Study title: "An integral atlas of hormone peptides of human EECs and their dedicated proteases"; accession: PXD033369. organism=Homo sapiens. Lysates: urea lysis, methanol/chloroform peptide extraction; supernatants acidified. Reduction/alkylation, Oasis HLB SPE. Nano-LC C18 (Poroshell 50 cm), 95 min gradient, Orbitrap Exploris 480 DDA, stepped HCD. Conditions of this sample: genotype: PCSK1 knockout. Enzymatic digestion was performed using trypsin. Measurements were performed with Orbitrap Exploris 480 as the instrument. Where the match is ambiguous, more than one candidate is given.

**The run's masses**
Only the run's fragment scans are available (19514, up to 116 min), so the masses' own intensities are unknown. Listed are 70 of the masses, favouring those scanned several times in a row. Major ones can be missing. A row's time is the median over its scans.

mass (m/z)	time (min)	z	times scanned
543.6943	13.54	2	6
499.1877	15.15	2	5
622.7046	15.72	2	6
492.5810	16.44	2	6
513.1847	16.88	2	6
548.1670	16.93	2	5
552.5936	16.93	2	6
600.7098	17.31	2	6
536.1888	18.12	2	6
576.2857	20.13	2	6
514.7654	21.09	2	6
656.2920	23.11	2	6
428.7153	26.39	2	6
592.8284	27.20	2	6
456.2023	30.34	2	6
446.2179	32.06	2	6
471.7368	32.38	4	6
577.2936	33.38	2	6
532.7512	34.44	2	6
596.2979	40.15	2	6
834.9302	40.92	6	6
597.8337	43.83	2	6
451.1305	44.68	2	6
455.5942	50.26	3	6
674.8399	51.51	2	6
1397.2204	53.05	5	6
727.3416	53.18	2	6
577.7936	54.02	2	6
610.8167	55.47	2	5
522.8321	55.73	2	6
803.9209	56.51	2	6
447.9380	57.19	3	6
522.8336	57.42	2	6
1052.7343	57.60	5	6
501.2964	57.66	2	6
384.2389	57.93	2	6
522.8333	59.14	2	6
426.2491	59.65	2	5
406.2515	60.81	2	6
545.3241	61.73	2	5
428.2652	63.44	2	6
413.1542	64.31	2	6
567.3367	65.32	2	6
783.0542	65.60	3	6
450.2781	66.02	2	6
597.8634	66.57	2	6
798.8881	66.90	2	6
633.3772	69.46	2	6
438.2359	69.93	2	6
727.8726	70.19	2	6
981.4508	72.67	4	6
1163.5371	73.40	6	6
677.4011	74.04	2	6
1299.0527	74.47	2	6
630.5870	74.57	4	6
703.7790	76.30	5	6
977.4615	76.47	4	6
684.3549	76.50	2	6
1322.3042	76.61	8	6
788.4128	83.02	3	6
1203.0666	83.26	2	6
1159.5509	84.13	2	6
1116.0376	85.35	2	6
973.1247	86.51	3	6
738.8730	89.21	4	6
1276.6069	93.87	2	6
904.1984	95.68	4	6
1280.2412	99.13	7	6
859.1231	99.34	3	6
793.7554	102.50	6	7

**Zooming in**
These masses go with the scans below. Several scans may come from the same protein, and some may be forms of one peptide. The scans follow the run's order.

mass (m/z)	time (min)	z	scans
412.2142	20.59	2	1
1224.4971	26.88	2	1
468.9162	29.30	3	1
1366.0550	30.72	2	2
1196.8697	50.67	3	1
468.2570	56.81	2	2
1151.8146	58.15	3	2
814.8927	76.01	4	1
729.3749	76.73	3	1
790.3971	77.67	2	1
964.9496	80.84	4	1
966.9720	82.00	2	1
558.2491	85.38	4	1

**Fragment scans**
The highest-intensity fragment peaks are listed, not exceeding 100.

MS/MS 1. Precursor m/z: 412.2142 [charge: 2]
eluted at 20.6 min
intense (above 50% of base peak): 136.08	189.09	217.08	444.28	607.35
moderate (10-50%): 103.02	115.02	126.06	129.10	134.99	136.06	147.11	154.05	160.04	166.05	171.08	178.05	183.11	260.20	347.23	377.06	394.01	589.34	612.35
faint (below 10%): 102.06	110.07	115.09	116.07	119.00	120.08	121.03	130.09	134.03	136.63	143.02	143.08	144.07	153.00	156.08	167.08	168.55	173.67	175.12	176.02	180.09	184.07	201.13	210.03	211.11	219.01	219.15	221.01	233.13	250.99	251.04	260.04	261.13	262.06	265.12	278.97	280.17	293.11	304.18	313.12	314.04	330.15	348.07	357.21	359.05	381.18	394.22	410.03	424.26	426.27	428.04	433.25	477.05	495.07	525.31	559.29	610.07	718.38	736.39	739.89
Assignments: 147.11 [y1 +K], 260.20 [y2 +I], 347.23 [y3 +S], 444.28 [y4 +P], 607.35 [y5 +Y], 304.18 [y5 2+], 736.39 [y6 +E], 217.08 [b2 +SE], 129.10 [y1-H2O], 130.09 [y1-NH3], 426.27 [y4-H2O], 589.34 [y5-H2O], 718.38 [y6-H2O], 189.09 [a2], 183.11 [internal-SI-H2O], 201.13 [internal-SI], 233.13 [internal-YP-CO], 261.13 [internal-YP], 265.12 [internal-EY-CO], 293.11 [internal-EY], 102.06 [imm E], 136.08 [imm Y]
Possible peptides:
#1 SEYPSIK - very strong, 99%
From: NPC intracellular cholesterol transporter 2 (NPC2, P61916)

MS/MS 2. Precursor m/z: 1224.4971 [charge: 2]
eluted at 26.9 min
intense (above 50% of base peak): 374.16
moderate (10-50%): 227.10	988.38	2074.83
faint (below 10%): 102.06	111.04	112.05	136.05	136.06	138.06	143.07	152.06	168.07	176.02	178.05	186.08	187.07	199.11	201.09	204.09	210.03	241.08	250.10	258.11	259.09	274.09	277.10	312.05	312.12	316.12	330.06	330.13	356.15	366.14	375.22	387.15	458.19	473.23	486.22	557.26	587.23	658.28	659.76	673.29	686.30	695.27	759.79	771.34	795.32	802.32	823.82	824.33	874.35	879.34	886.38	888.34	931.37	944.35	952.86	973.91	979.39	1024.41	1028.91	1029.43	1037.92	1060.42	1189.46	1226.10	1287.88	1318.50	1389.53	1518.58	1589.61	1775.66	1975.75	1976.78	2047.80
Assignments: 277.10 [y2 +EE], 374.16 [y3 +P], 473.23 [y4 +V], 673.29 [b5], 802.32 [b6 +E], 931.37 [b7 +E], 1060.42 [b8 +E], 1189.46 [b9 +E], 1318.50 [b10 +E], 659.76 [b10 2+], 1389.53 [b11 +A], 695.27 [b11 2+], 1518.58 [b12 +E], 759.79 [b12 2+], 1589.61 [b13 +A], 795.32 [b13 2+], 823.82 [b14 2+ +G], 1775.66 [b15 +E], 888.34 [b15 2+], 952.86 [b16 2+ +E], 1975.75 [b17 +A], 988.38 [b17 2+], 2074.83 [b18 +V], 1037.92 [b18 2+], 259.09 [y2-H2O], 356.15 [y3-H2O], 879.34 [b15-H2O 2+], 944.35 [b16-NH3 2+], 979.39 [b17-H2O 2+], 1028.91 [b18-H2O 2+], 187.07 [internal-GE], 199.11 [internal-PE-CO], 201.09 [internal-EA], 227.10 [internal-PE], 258.11 [internal-EAG], 312.12 [internal-EEA-H2O], 316.12 [internal-GEE], 330.13 [internal-EEA], 387.15 [internal-EAGE], 102.06 [imm E], 824.33 [b14 2+ 13C], 1029.43 [b18-H2O 2+ 13C]
Possible peptides:
#1 REEEEEEEEEAEAGEEAVPEE - very strong, 99%
From: Chromogranin-A (CHGA, P10645)

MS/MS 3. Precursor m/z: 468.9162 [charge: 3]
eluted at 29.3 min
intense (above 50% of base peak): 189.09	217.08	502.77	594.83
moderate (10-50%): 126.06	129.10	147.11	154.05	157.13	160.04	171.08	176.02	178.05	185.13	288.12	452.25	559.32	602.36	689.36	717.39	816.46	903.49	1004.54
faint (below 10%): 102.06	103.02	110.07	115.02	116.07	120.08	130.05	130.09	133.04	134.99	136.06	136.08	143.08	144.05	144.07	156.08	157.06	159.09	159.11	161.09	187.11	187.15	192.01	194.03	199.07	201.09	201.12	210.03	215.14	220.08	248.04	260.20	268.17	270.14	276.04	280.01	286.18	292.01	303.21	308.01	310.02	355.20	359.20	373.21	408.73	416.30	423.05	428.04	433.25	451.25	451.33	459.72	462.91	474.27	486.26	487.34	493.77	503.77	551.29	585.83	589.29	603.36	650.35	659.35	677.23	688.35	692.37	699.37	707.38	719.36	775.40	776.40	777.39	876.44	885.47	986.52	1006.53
Assignments: 147.11 [y1 +K], 303.21 [y2 +R], 416.30 [y3 +I], 487.34 [y4 +A], 602.36 [y5 +D], 717.39 [y6 +D], 359.20 [y6 2+], 816.46 [y7 +V], 408.73 [y7 2+], 903.49 [y8 +S], 452.25 [y8 2+], 1004.54 [y9 +T], 502.77 [y9 2+], 559.32 [y10 2+ +I], 594.83 [y11 2+ +A], 659.35 [y12 2+ +E], 217.08 [b2 +SE], 288.12 [b3 +A], 589.29 [b6 +ITS], 688.35 [b7 +V], 129.10 [y1-H2O], 130.09 [y1-NH3], 493.77 [y9-H2O 2+], 585.83 [y11-H2O 2+], 650.35 [y12-H2O 2+], 199.07 [b2-H2O], 189.09 [a2], 462.91 [p-H2O 3+], 157.13 [internal-AI-CO], 159.11 [internal-SV-CO], 185.13 [internal-AI], 187.11 [internal-SV], 187.15 [internal-IT-CO], 201.09 [internal-EA], 215.14 [internal-IT], 373.21 [internal-AITS], 102.06 [imm E]
Possible peptides:
#1 SEAITSVDDAIRK - very strong, 99%
From: Epidermal growth factor receptor kinase substrate 8-like protein 2 (EPS8L2, Q9H6S3)

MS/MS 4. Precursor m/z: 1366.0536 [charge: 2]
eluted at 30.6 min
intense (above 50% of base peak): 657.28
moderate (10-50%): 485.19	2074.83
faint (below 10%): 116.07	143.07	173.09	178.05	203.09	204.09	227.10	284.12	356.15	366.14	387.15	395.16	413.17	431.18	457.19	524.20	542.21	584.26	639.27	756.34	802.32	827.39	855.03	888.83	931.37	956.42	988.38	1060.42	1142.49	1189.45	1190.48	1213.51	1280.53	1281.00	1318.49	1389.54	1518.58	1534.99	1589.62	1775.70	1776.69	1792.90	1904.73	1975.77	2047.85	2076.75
Relative to scan 2, the neutral mass is about 283.11 Da heavier. The peaks in common include that scan's b9, b10, b11, b12, b13, b17, b17 2+ and b18. Moved by the same mass: that scan's y3 to 657.28 (y6 here), y4 to 756.34 (y7 here).
Assignments: 116.07 [y1 +P], 173.09 [y2 +G], 431.18 [y4 +EE], 657.28 [y6 +PE], 756.34 [y7 +V], 827.39 [y8 +A], 956.42 [y9 +E], 1142.49 [y11 +GE], 1213.51 [y12 +A], 802.32 [b6], 931.37 [b7 +E], 1060.42 [b8 +E], 1189.45 [b9 +E], 1318.49 [b10 +E], 1389.54 [b11 +A], 1518.58 [b12 +E], 1589.62 [b13 +A], 1775.70 [b15 +GE], 1904.73 [b16 +E], 1975.77 [b17 +A], 988.38 [b17 2+], 2074.83 [b18 +V], 284.12 [y3-H2O], 413.17 [y4-H2O], 542.21 [y5-H2O], 639.27 [y6-H2O], 227.10 [internal-PE], 356.15 [internal-PEE], 485.19 [internal-PEEE], 1776.69 [b15 13C]
Possible peptides:
#1 REEEEEEEEEAEAGEEAVPEEEGP - very strong, 99%
From: Chromogranin-A (CHGA, P10645)

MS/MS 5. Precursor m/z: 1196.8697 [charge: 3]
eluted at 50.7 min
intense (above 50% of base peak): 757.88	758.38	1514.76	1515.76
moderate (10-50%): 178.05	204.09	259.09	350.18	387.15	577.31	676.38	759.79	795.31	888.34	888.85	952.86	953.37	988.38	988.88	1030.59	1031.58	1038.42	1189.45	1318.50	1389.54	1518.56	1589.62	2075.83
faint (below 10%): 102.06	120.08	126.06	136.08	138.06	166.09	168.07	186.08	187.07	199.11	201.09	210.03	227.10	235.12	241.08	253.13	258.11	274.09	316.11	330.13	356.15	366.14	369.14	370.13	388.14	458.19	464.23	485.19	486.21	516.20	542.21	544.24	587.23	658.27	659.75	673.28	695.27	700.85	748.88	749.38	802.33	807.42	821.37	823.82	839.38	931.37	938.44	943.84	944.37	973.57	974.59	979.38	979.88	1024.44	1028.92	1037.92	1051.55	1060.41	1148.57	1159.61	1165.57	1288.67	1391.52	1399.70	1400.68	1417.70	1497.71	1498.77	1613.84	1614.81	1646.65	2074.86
Relative to scan 4, this peptide measures about 857.49 Da heavier. The peaks in common include that scan's b7, b8, b9, b10, b11, b12, b13 and b17 2+. Moved by the same mass: scan 4's y2 to 1030.59 (y10 here), y4 to 1288.67 (y12 here), y6 to 1514.76 (y14 here), y7 to 1613.84 (y15 here).
Assignments: 253.13 [y2 +HP], 350.18 [y3 +P], 464.23 [y4 +N], 577.31 [y5 +L], 676.38 [y6 +V], 1030.59 [y10], 1159.61 [y11 +E], 1288.67 [y12 +E], 1417.70 [y13 +E], 1514.76 [y14 +P], 757.88 [y14 2+], 1613.84 [y15 +V], 807.42 [y15 2+], 544.24 [b4], 673.28 [b5 +E], 802.33 [b6 +E], 931.37 [b7 +E], 1060.41 [b8 +E], 1189.45 [b9 +E], 1318.50 [b10 +E], 659.75 [b10 2+], 1389.54 [b11 +A], 695.27 [b11 2+], 1518.56 [b12 +E], 759.79 [b12 2+], 1589.62 [b13 +A], 795.31 [b13 2+], 1646.65 [b14 +G], 823.82 [b14 2+], 888.34 [b15 2+ +E], 952.86 [b16 2+ +E], 988.38 [b17 2+ +A], 1037.92 [b18 2+ +V], 235.12 [y2-H2O], 1399.70 [y13-H2O], 1400.68 [y13-NH3], 1497.71 [y14-NH3], 748.88 [y14-H2O 2+], 749.38 [y14-NH3 2+], 943.84 [b16-H2O 2+], 979.38 [b17-H2O 2+], 979.88 [b17-NH3 2+], 1028.92 [b18-H2O 2+], 187.07 [internal-GE], 199.11 [internal-PT], 201.09 [internal-EA], 227.10 [internal-PE], 241.08 [internal-EE-H2O], 258.11 [internal-EAG], 259.09 [internal-EE], 316.11 [internal-GEE], 330.13 [internal-EEA], 356.15 [internal-PEE], 387.15 [internal-EAGE], 485.19 [internal-PEEE], 542.21 [internal-PEEEG], 102.06 [imm E], 758.38 [y14 2+ 13C], 888.85 [b15 2+ 13C], 953.37 [b16 2+ 13C], 988.88 [b17 2+ 13C], 1038.42 [b18 2+ 13C], 1515.76 [y14 13C]
Possible peptides:
#1 REEEEEEEEEAEAGEEAVPEEEGPTVVLNPHP - very strong, 99%
From: Chromogranin-A (CHGA, P10645)

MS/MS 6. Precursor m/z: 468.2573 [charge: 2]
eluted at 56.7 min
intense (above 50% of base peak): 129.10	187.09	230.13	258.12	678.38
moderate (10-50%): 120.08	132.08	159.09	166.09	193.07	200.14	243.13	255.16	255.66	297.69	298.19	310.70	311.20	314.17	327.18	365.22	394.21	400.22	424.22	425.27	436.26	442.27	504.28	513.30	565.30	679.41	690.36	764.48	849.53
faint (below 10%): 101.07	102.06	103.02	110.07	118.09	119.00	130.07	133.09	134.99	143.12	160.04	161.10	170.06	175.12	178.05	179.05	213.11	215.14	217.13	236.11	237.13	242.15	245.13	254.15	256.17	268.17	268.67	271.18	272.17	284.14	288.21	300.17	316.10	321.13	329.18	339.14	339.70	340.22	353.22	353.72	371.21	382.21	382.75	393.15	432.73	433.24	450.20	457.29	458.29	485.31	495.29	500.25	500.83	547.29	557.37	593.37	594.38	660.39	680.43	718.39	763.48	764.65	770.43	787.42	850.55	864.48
Assignments: 166.09 [y1 +F], 237.13 [y2 +A], 365.22 [y3 +K], 436.26 [y4 +A], 565.30 [y5 +E], 678.38 [y6 +L], 339.70 [y6 2+], 864.48 [y7 +W], 432.73 [y7 2+], 258.12 [b2 +AW], 371.21 [b3 +L], 500.25 [b4 +E], 547.29 [y5-H2O], 424.22 [y7-NH3 2+], 230.13 [a2], 271.18 [internal-AKA], 314.17 [internal-LEA], 329.18 [internal-EAK], 400.22 [internal-EAKA], 442.27 [internal-LEAK], 102.06 [imm E], 120.08 [imm F], 159.09 [imm W]
Possible peptides:
#1 AWLEAKAF - very strong, 99%
From: Epidermal growth factor receptor kinase substrate 8-like protein 2 (EPS8L2, Q9H6S3)

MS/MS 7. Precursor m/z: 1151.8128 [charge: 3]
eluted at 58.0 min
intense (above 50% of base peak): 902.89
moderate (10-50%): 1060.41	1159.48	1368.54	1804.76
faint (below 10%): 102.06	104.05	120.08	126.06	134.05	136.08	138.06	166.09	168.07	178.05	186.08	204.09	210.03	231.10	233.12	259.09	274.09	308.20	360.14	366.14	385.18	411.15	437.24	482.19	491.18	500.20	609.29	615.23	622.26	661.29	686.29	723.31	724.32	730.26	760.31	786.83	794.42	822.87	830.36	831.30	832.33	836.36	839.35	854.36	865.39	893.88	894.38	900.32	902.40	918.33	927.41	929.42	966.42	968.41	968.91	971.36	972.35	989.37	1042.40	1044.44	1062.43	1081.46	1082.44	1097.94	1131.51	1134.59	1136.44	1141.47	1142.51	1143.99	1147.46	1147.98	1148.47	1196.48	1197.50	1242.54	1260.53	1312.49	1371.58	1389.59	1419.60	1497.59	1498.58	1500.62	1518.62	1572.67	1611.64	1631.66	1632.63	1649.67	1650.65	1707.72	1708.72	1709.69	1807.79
Assignments: 134.05 [y1 +D], 233.12 [y2 +V], 865.39 [y7], 966.42 [y8 +T], 1081.46 [y9 +D], 1196.48 [y10 +D], 1368.54 [y12 +GD], 1497.59 [y13 +E], 1707.72 [y15 +PL], 854.36 [y15 2+], 1804.76 [y16 +P], 902.89 [y16 2+], 968.41 [y17 2+ +M], 1147.98 [y20 2+ +TEE], 1197.50 [y21 2+ +V], 500.20 [b5], 615.23 [b6 +D], 730.26 [b7 +D], 831.30 [b8 +T], 918.33 [b9 +S], 989.37 [b10 +A], 1060.41 [b11 +A], 1159.48 [b12 +V], 1260.53 [b13 +T], 1389.59 [b14 +E], 1518.62 [b15 +E], 1649.67 [b16 +M], 893.88 [y16-H2O 2+], 894.38 [y16-NH3 2+], 411.15 [b4-H2O], 482.19 [b5-H2O], 900.32 [b9-H2O], 971.36 [b10-H2O], 1042.40 [b11-H2O], 1141.47 [b12-H2O], 1242.54 [b13-H2O], 1371.58 [b14-H2O], 1500.62 [b15-H2O], 1631.66 [b16-H2O], 231.10 [internal-TE], 259.09 [internal-EE], 308.20 [internal-PPL], 360.14 [internal-TEE], 385.18 [internal-DPTA], 437.24 [internal-PPLE], 491.18 [internal-TEEM], 609.29 [internal-PPLEGD], 102.06 [imm E], 104.05 [imm M], 968.91 [y17 2+ 13C], 1708.72 [y15 13C]
Possible peptides:
#1 DDPTADDTSAAVTEEMPPLEGDDDTSRMEEVD - very strong, 99%
From: Heat shock protein HSP 90-alpha (HSP90AA1, P07900)

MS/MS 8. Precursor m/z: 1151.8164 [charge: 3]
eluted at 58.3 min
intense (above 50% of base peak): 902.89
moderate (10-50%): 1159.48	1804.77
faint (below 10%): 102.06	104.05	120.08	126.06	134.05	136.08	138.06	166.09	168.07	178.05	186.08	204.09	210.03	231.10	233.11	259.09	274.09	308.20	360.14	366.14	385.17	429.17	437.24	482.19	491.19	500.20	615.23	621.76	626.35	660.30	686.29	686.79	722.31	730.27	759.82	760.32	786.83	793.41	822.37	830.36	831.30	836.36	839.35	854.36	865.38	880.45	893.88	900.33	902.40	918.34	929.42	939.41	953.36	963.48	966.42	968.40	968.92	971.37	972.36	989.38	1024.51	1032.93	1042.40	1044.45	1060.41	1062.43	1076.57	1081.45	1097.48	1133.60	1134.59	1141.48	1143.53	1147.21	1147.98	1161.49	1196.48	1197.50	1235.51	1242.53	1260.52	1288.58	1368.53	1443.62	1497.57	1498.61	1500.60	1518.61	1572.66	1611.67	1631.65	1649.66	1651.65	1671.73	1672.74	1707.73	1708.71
Same precursor as scan 7 and at about the same time. Shared peaks include that scan's y13, y15, y15 2+, y16, y16 2+, y17 2+, y20 2+ and y21 2+.
Assignments: 134.05 [y1 +D], 233.11 [y2 +V], 865.38 [y7], 966.42 [y8 +T], 1081.45 [y9 +D], 1196.48 [y10 +D], 1368.53 [y12 +GD], 1497.57 [y13 +E], 1707.73 [y15 +PL], 854.36 [y15 2+], 1804.77 [y16 +P], 902.89 [y16 2+], 968.40 [y17 2+ +M], 1032.93 [y18 2+ +E], 1147.98 [y20 2+ +TE], 1197.50 [y21 2+ +V], 429.17 [b4], 500.20 [b5 +A], 615.23 [b6 +D], 831.30 [b8 +DT], 918.34 [b9 +S], 989.38 [b10 +A], 1060.41 [b11 +A], 1159.48 [b12 +V], 1260.52 [b13 +T], 1518.61 [b15 +EE], 1649.66 [b16 +M], 893.88 [y16-H2O 2+], 482.19 [b5-H2O], 900.33 [b9-H2O], 971.37 [b10-H2O], 1042.40 [b11-H2O], 1141.48 [b12-H2O], 1242.53 [b13-H2O], 1500.60 [b15-H2O], 1631.65 [b16-H2O], 231.10 [internal-TE], 259.09 [internal-EE], 308.20 [internal-PPL], 360.14 [internal-TEE], 385.17 [internal-DPTA], 437.24 [internal-PPLE], 102.06 [imm E], 104.05 [imm M]
Possible peptides:
#1 DDPTADDTSAAVTEEMPPLEGDDDTSRMEEVD - very strong, 99%
From: Heat shock protein HSP 90-alpha (HSP90AA1, P07900)

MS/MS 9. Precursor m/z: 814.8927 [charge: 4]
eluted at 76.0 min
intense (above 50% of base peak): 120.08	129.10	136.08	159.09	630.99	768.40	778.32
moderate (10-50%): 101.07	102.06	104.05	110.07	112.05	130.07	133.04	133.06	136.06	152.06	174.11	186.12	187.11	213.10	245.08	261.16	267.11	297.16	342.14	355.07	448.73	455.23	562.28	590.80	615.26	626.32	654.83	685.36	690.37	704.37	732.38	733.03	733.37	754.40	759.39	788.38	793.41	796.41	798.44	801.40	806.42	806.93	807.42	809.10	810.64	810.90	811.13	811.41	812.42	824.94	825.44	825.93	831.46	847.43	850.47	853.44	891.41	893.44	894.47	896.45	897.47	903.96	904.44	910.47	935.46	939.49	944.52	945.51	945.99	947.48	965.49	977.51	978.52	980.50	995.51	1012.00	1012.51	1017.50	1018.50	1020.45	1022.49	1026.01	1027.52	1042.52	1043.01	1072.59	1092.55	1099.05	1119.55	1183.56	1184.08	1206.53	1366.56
Assignments: 213.10 [y2 +HG], 342.14 [y3 +E], 455.23 [y4 +L], 615.26 [y5 +C[Carbamidomethyl]], 778.32 [y6 +Y], 891.41 [y7 +L], 1020.45 [y8 +E], 1206.53 [y9 +W], 1366.56 [y10 +C[Carbamidomethyl]], 759.39 [b6], 896.45 [b7 +H], 448.73 [b7 2+], 995.51 [b8 +V], 590.80 [b10 2+ +GQ], 626.32 [b11 2+ +A], 654.83 [b12 2+ +G], 704.37 [b13 2+ +V], 768.40 [b14 2+ +Q], 824.94 [b15 2+ +I], 853.44 [b16 2+ +G], 910.47 [b17 2+ +N], 945.99 [b18 2+ +A], 630.99 [b18 3+], 1026.01 [b19 2+ +C[Carbamidomethyl]], 1183.56 [b21 2+ +WE], 977.51 [b8-H2O], 1017.50 [b19-NH3 2+], 810.64 [p-NH3 4+], 267.11 [internal-EH], 101.07 [imm Q], 102.06 [imm E], 110.07 [imm H], 133.04 [imm C(cam)], 136.08 [imm Y], 159.09 [imm W], 825.44 [b15 2+ 13C], 978.52 [b8-H2O 13C]
Possible peptides:
#1 REC[Carbamidomethyl]ISIHVGQAGVQIGNAC[Carbamidomethyl]WELYC[Carbamidomethyl]LEHG - very strong, 99%
From: Tubulin alpha-1B chain (TUBA1B, P68363) (or a close relative)

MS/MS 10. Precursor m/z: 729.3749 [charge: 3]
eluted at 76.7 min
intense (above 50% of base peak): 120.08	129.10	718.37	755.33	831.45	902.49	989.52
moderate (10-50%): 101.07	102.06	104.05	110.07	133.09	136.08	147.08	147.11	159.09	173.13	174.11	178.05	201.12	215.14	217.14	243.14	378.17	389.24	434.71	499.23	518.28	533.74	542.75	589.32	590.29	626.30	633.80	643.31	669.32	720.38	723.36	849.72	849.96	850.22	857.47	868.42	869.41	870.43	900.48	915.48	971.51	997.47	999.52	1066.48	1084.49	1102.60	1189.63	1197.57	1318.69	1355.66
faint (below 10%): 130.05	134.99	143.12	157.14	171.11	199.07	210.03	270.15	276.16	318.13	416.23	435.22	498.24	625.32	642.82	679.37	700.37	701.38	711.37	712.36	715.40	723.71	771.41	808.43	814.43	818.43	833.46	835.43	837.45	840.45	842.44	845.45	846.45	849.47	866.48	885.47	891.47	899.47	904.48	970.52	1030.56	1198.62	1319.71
Assignments: 147.11 [y1 +K], 276.16 [y2 +E], 389.24 [y3 +L], 518.28 [y4 +E], 589.32 [y5 +A], 718.37 [y6 +E], 831.45 [y7 +I], 416.23 [y7 2+], 902.49 [y8 +A], 989.52 [y9 +S], 1102.60 [y10 +L], 1189.63 [y11 +S], 1318.69 [y12 +E], 498.24 [b4], 626.30 [b5 +Q], 755.33 [b6 +E], 378.17 [b6 2+], 868.42 [b7 +L], 434.71 [b7 2+], 997.47 [b8 +E], 499.23 [b8 2+], 1084.49 [b9 +S], 542.75 [b9 2+], 1197.57 [b10 +L], 1355.66 [b12 +SA], 129.10 [y1-H2O], 814.43 [y7-NH3], 885.47 [y8-NH3], 971.51 [y9-H2O], 1066.48 [b9-H2O], 533.74 [b9-H2O 2+], 590.29 [b10-H2O 2+], 633.80 [b11-H2O 2+], 669.32 [b12-H2O 2+], 723.36 [p-H2O 3+], 173.13 [internal-SL-CO], 201.12 [internal-SL], 215.14 [internal-EL-CO], 243.14 [internal-EL], 101.07 [imm Q], 102.06 [imm E]
Possible peptides:
#1 RPEDQELESLSAIEAELEK - very strong, 99%
From: Chromogranin-A (CHGA, P10645)

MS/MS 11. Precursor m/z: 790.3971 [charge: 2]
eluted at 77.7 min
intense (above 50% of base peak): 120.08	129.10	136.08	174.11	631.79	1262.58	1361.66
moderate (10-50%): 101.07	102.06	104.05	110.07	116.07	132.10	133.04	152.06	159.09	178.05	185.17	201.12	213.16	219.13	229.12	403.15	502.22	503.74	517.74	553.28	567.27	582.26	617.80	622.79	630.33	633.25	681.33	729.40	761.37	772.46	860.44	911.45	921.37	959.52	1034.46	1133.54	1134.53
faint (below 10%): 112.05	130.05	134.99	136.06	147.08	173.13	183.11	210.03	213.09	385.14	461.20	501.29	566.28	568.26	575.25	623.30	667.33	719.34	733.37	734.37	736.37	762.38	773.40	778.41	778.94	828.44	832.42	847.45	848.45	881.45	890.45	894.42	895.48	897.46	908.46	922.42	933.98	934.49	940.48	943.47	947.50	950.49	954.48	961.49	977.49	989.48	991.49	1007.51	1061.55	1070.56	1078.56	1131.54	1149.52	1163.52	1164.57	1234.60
Assignments: 219.13 [y2 +IS], 1078.56 [y9], 403.15 [b4], 502.22 [b5 +V], 633.25 [b6 +M], 921.37 [b8 +KC[Carbamidomethyl]], 461.20 [b8 2+], 1034.46 [b9 +I], 517.74 [b9 2+], 1133.54 [b10 +V], 567.27 [b10 2+], 1262.58 [b11 +E], 631.79 [b11 2+], 1361.66 [b12 +V], 681.33 [b12 2+], 201.12 [y2-H2O], 1061.55 [y9-NH3], 385.14 [b4-H2O], 622.79 [b11-H2O 2+], 501.29 [internal-KC[Carbamidomethyl]IV], 102.06 [imm E], 104.05 [imm M], 133.04 [imm C(cam)]
Possible peptides:
#1 GDTEVMKC[Carbamidomethyl]IVEVIS - very strong, 99%
From: Chromogranin-A (CHGA, P10645)

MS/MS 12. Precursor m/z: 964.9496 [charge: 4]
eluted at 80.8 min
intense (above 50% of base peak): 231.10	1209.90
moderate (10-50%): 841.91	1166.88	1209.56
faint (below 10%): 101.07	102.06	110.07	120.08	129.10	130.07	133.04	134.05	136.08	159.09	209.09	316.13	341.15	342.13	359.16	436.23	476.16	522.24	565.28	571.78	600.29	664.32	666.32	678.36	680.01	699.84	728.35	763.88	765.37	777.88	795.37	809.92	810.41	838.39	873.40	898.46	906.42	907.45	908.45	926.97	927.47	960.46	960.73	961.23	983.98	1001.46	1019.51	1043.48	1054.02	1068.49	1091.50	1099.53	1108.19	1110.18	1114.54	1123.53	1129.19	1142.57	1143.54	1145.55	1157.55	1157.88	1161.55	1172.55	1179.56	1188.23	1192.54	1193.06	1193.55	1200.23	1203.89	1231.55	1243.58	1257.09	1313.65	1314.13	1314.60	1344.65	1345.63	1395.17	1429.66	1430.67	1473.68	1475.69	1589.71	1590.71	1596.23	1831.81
Assignments: 134.05 [y1 +D], 231.10 [y2 +P], 359.16 [y3 +Q], 666.32 [y6 +HGI], 795.37 [y7 +E], 908.45 [y8 +L], 1068.49 [y9 +C[Carbamidomethyl]], 1231.55 [y10 +Y], 1344.65 [y11 +L], 1473.68 [y12 +E], 906.42 [b7], 1043.48 [b8 +H], 522.24 [b8 2+], 1142.57 [b9 +V], 571.78 [b9 2+], 600.29 [b10 2+ +G], 664.32 [b11 2+ +Q], 699.84 [b12 2+ +A], 728.35 [b13 2+ +G], 777.88 [b14 2+ +V], 841.91 [b15 2+ +Q], 898.46 [b16 2+ +I], 926.97 [b17 2+ +G], 983.98 [b18 2+ +N], 1019.51 [b19 2+ +A], 680.01 [b19 3+], 1099.53 [b20 2+ +C[Carbamidomethyl]], 1192.54 [b21 2+ +W], 1257.09 [b22 2+ +E], 838.39 [b22 3+], 1395.17 [b24 2+ +LY], 1596.23 [b27 2+ +C[Carbamidomethyl]LE], 1110.18 [b28 3+ +H], 1129.19 [b29 3+ +G], 1166.88 [b30 3+ +I], 1209.56 [b31 3+ +Q], 341.15 [y3-H2O], 342.13 [y3-NH3], 316.13 [internal-WE], 436.23 [internal-HGIQ], 476.16 [internal-C[Carbamidomethyl]WE], 101.07 [imm Q], 102.06 [imm E], 110.07 [imm H], 133.04 [imm C(cam)], 136.08 [imm Y], 159.09 [imm W], 927.47 [b17 2+ 13C], 1209.90 [b31 3+ 13C]
Possible peptides:
#1 M[Oxidation]REC[Carbamidomethyl]ISIHVGQAGVQIGNAC[Carbamidomethyl]WELYC[Carbamidomethyl]LEHGIQPD - very strong, 99%
From: Tubulin alpha-1B chain (TUBA1B, P68363) (or a close relative)

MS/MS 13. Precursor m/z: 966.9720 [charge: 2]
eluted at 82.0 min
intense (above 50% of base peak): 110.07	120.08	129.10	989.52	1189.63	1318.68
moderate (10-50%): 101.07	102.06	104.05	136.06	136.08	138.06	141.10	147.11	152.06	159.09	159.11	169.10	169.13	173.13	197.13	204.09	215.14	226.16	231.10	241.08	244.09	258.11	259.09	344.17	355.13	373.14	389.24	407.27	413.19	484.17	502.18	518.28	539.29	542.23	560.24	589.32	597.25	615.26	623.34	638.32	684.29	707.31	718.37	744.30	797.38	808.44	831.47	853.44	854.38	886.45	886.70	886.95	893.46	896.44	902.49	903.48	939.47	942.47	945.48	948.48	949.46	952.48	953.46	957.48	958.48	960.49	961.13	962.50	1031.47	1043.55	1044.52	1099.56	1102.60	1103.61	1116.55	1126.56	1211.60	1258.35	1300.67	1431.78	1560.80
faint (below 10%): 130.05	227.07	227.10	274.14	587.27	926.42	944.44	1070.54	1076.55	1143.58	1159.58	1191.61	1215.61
Relative to scan 10, this peptide measures about 253.17 Da lighter. Shared peaks include that scan's y4, y5, y6, y8, y9, y10, y11 and y12. Moved by the same mass: scan 10's b7 to 615.26 (b5 here), b8 to 744.30 (b6 here).
Assignments: 147.11 [y1 +K], 389.24 [y3 +LE], 518.28 [y4 +E], 589.32 [y5 +A], 718.37 [y6 +E], 902.49 [y8 +AI], 989.52 [y9 +S], 1102.60 [y10 +L], 1189.63 [y11 +S], 1318.68 [y12 +E], 1431.78 [y13 +L], 1560.80 [y14 +E], 373.14 [b3 +EDQ], 502.18 [b4 +E], 615.26 [b5 +L], 744.30 [b6 +E], 1031.47 [b9 +SLS], 129.10 [y1-H2O], 1300.67 [y12-H2O], 227.07 [b2-H2O], 355.13 [b3-H2O], 484.17 [b4-H2O], 597.25 [b5-H2O], 926.42 [b8-H2O], 102.06 [a1], 101.07 [imm Q]
Possible peptides:
#1 EDQELESLSAIEAELEK - very strong, 99%
From: Chromogranin-A (CHGA, P10645)

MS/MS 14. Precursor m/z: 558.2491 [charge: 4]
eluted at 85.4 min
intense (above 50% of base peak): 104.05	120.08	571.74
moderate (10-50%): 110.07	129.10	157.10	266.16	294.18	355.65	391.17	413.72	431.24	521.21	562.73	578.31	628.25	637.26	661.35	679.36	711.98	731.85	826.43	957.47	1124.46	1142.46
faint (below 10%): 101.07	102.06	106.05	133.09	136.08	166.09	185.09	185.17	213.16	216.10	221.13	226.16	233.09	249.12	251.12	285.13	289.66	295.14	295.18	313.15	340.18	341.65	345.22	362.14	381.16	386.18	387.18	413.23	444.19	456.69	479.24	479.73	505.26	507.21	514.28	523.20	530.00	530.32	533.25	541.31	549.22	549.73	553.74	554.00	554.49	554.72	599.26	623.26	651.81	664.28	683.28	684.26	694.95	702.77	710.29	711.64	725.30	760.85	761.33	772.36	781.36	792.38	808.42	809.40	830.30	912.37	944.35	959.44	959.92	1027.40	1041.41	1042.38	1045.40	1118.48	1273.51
Assignments: 166.09 [y1 +F], 294.18 [y2 +K], 431.24 [y3 +H], 578.31 [y4 +F], 289.66 [y4 2+], 679.36 [y5 +T], 340.18 [y5 2+], 826.43 [y6 +F], 413.72 [y6 2+], 957.47 [y7 +M], 479.24 [y7 2+], 760.85 [y12 2+], 711.64 [y17 3+], 185.09 [b2 +PS], 313.15 [b3 +Q], 710.29 [b6 +MEH], 355.65 [b6 2+], 391.17 [b7 2+ +A], 912.37 [b8 +M], 456.69 [b8 2+], 1041.41 [b9 +E], 521.21 [b9 2+], 1142.46 [b10 +T], 571.74 [b10 2+], 1273.51 [b11 +M], 637.26 [b11 2+], 702.77 [b12 2+ +M], 413.23 [y3-H2O], 661.35 [y5-H2O], 808.42 [y6-H2O], 809.40 [y6-NH3], 295.14 [b3-H2O], 1124.46 [b10-H2O], 562.73 [b10-H2O 2+], 628.25 [b11-H2O 2+], 157.10 [a2], 553.74 [p-H2O 4+], 216.10 [internal-SQ], 221.13 [internal-FT-CO], 233.09 [internal-TM], 249.12 [internal-FT], 266.16 [internal-HK], 285.13 [internal-FH], 362.14 [internal-MET], 386.18 [internal-TFH], 514.28 [internal-TFHK], 533.25 [internal-FTFH], 101.07 [imm Q], 102.06 [imm E], 104.05 [imm M], 110.07 [imm H], 120.08 [imm F], 554.00 [p-H2O 4+ 13C], 711.98 [y17 3+ 13C]
Possible peptides:
#1 PSQMEHAMETMMFTFHKF - very strong, 99%
From: Protein S100-A10 (S100A10, P60903)

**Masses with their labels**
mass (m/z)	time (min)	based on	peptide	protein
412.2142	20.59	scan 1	SEYPSIK	NPC2
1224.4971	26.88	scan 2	REEEEEEEEEAEAGEEAVPEE	CHGA
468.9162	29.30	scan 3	SEAITSVDDAIRK	EPS8L2
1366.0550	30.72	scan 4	REEEEEEEEEAEAGEEAVPEEEGP	CHGA
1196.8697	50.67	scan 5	REEEEEEEEEAEAGEEAVPEEEGPTVVLNPHP	CHGA
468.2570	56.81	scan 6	AWLEAKAF	EPS8L2
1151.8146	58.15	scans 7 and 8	DDPTADDTSAAVTEEMPPLEGDDDTSRMEEVD	HSP90AA1
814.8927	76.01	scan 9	REC[Carbamidomethyl]ISIHVGQAGVQIGNAC[Carbamidomethyl]WELYC[Carbamidomethyl]LEHG	TUBA1B (or a close relative)
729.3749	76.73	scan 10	RPEDQELESLSAIEAELEK	CHGA
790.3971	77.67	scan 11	GDTEVMKC[Carbamidomethyl]IVEVIS	CHGA
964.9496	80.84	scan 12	M[Oxidation]REC[Carbamidomethyl]ISIHVGQAGVQIGNAC[Carbamidomethyl]WELYC[Carbamidomethyl]LEHGIQPD	TUBA1B (or a close relative)
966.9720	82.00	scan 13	EDQELESLSAIEAELEK	CHGA
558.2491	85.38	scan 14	PSQMEHAMETMMFTFHKF	S100A10

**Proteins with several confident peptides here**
- Scans 2, 4, 5, 10, 11 and 13: 6 peptides of Chromogranin-A (CHGA, P10645). These scans cover residues 28-41, 227-258 and 428-446 of its 457 residues.
- Scans 3 and 6: 2 peptides of Epidermal growth factor receptor kinase substrate 8-like protein 2 (EPS8L2, Q9H6S3). These scans cover residues 65-77 and 635-642 of its 715 residues.
- Scans 9 and 12: 2 peptides of Tubulin alpha-1B chain (TUBA1B, P68363). These scans cover residues 1-33 of its 451 residues. Each could also come from a close relative.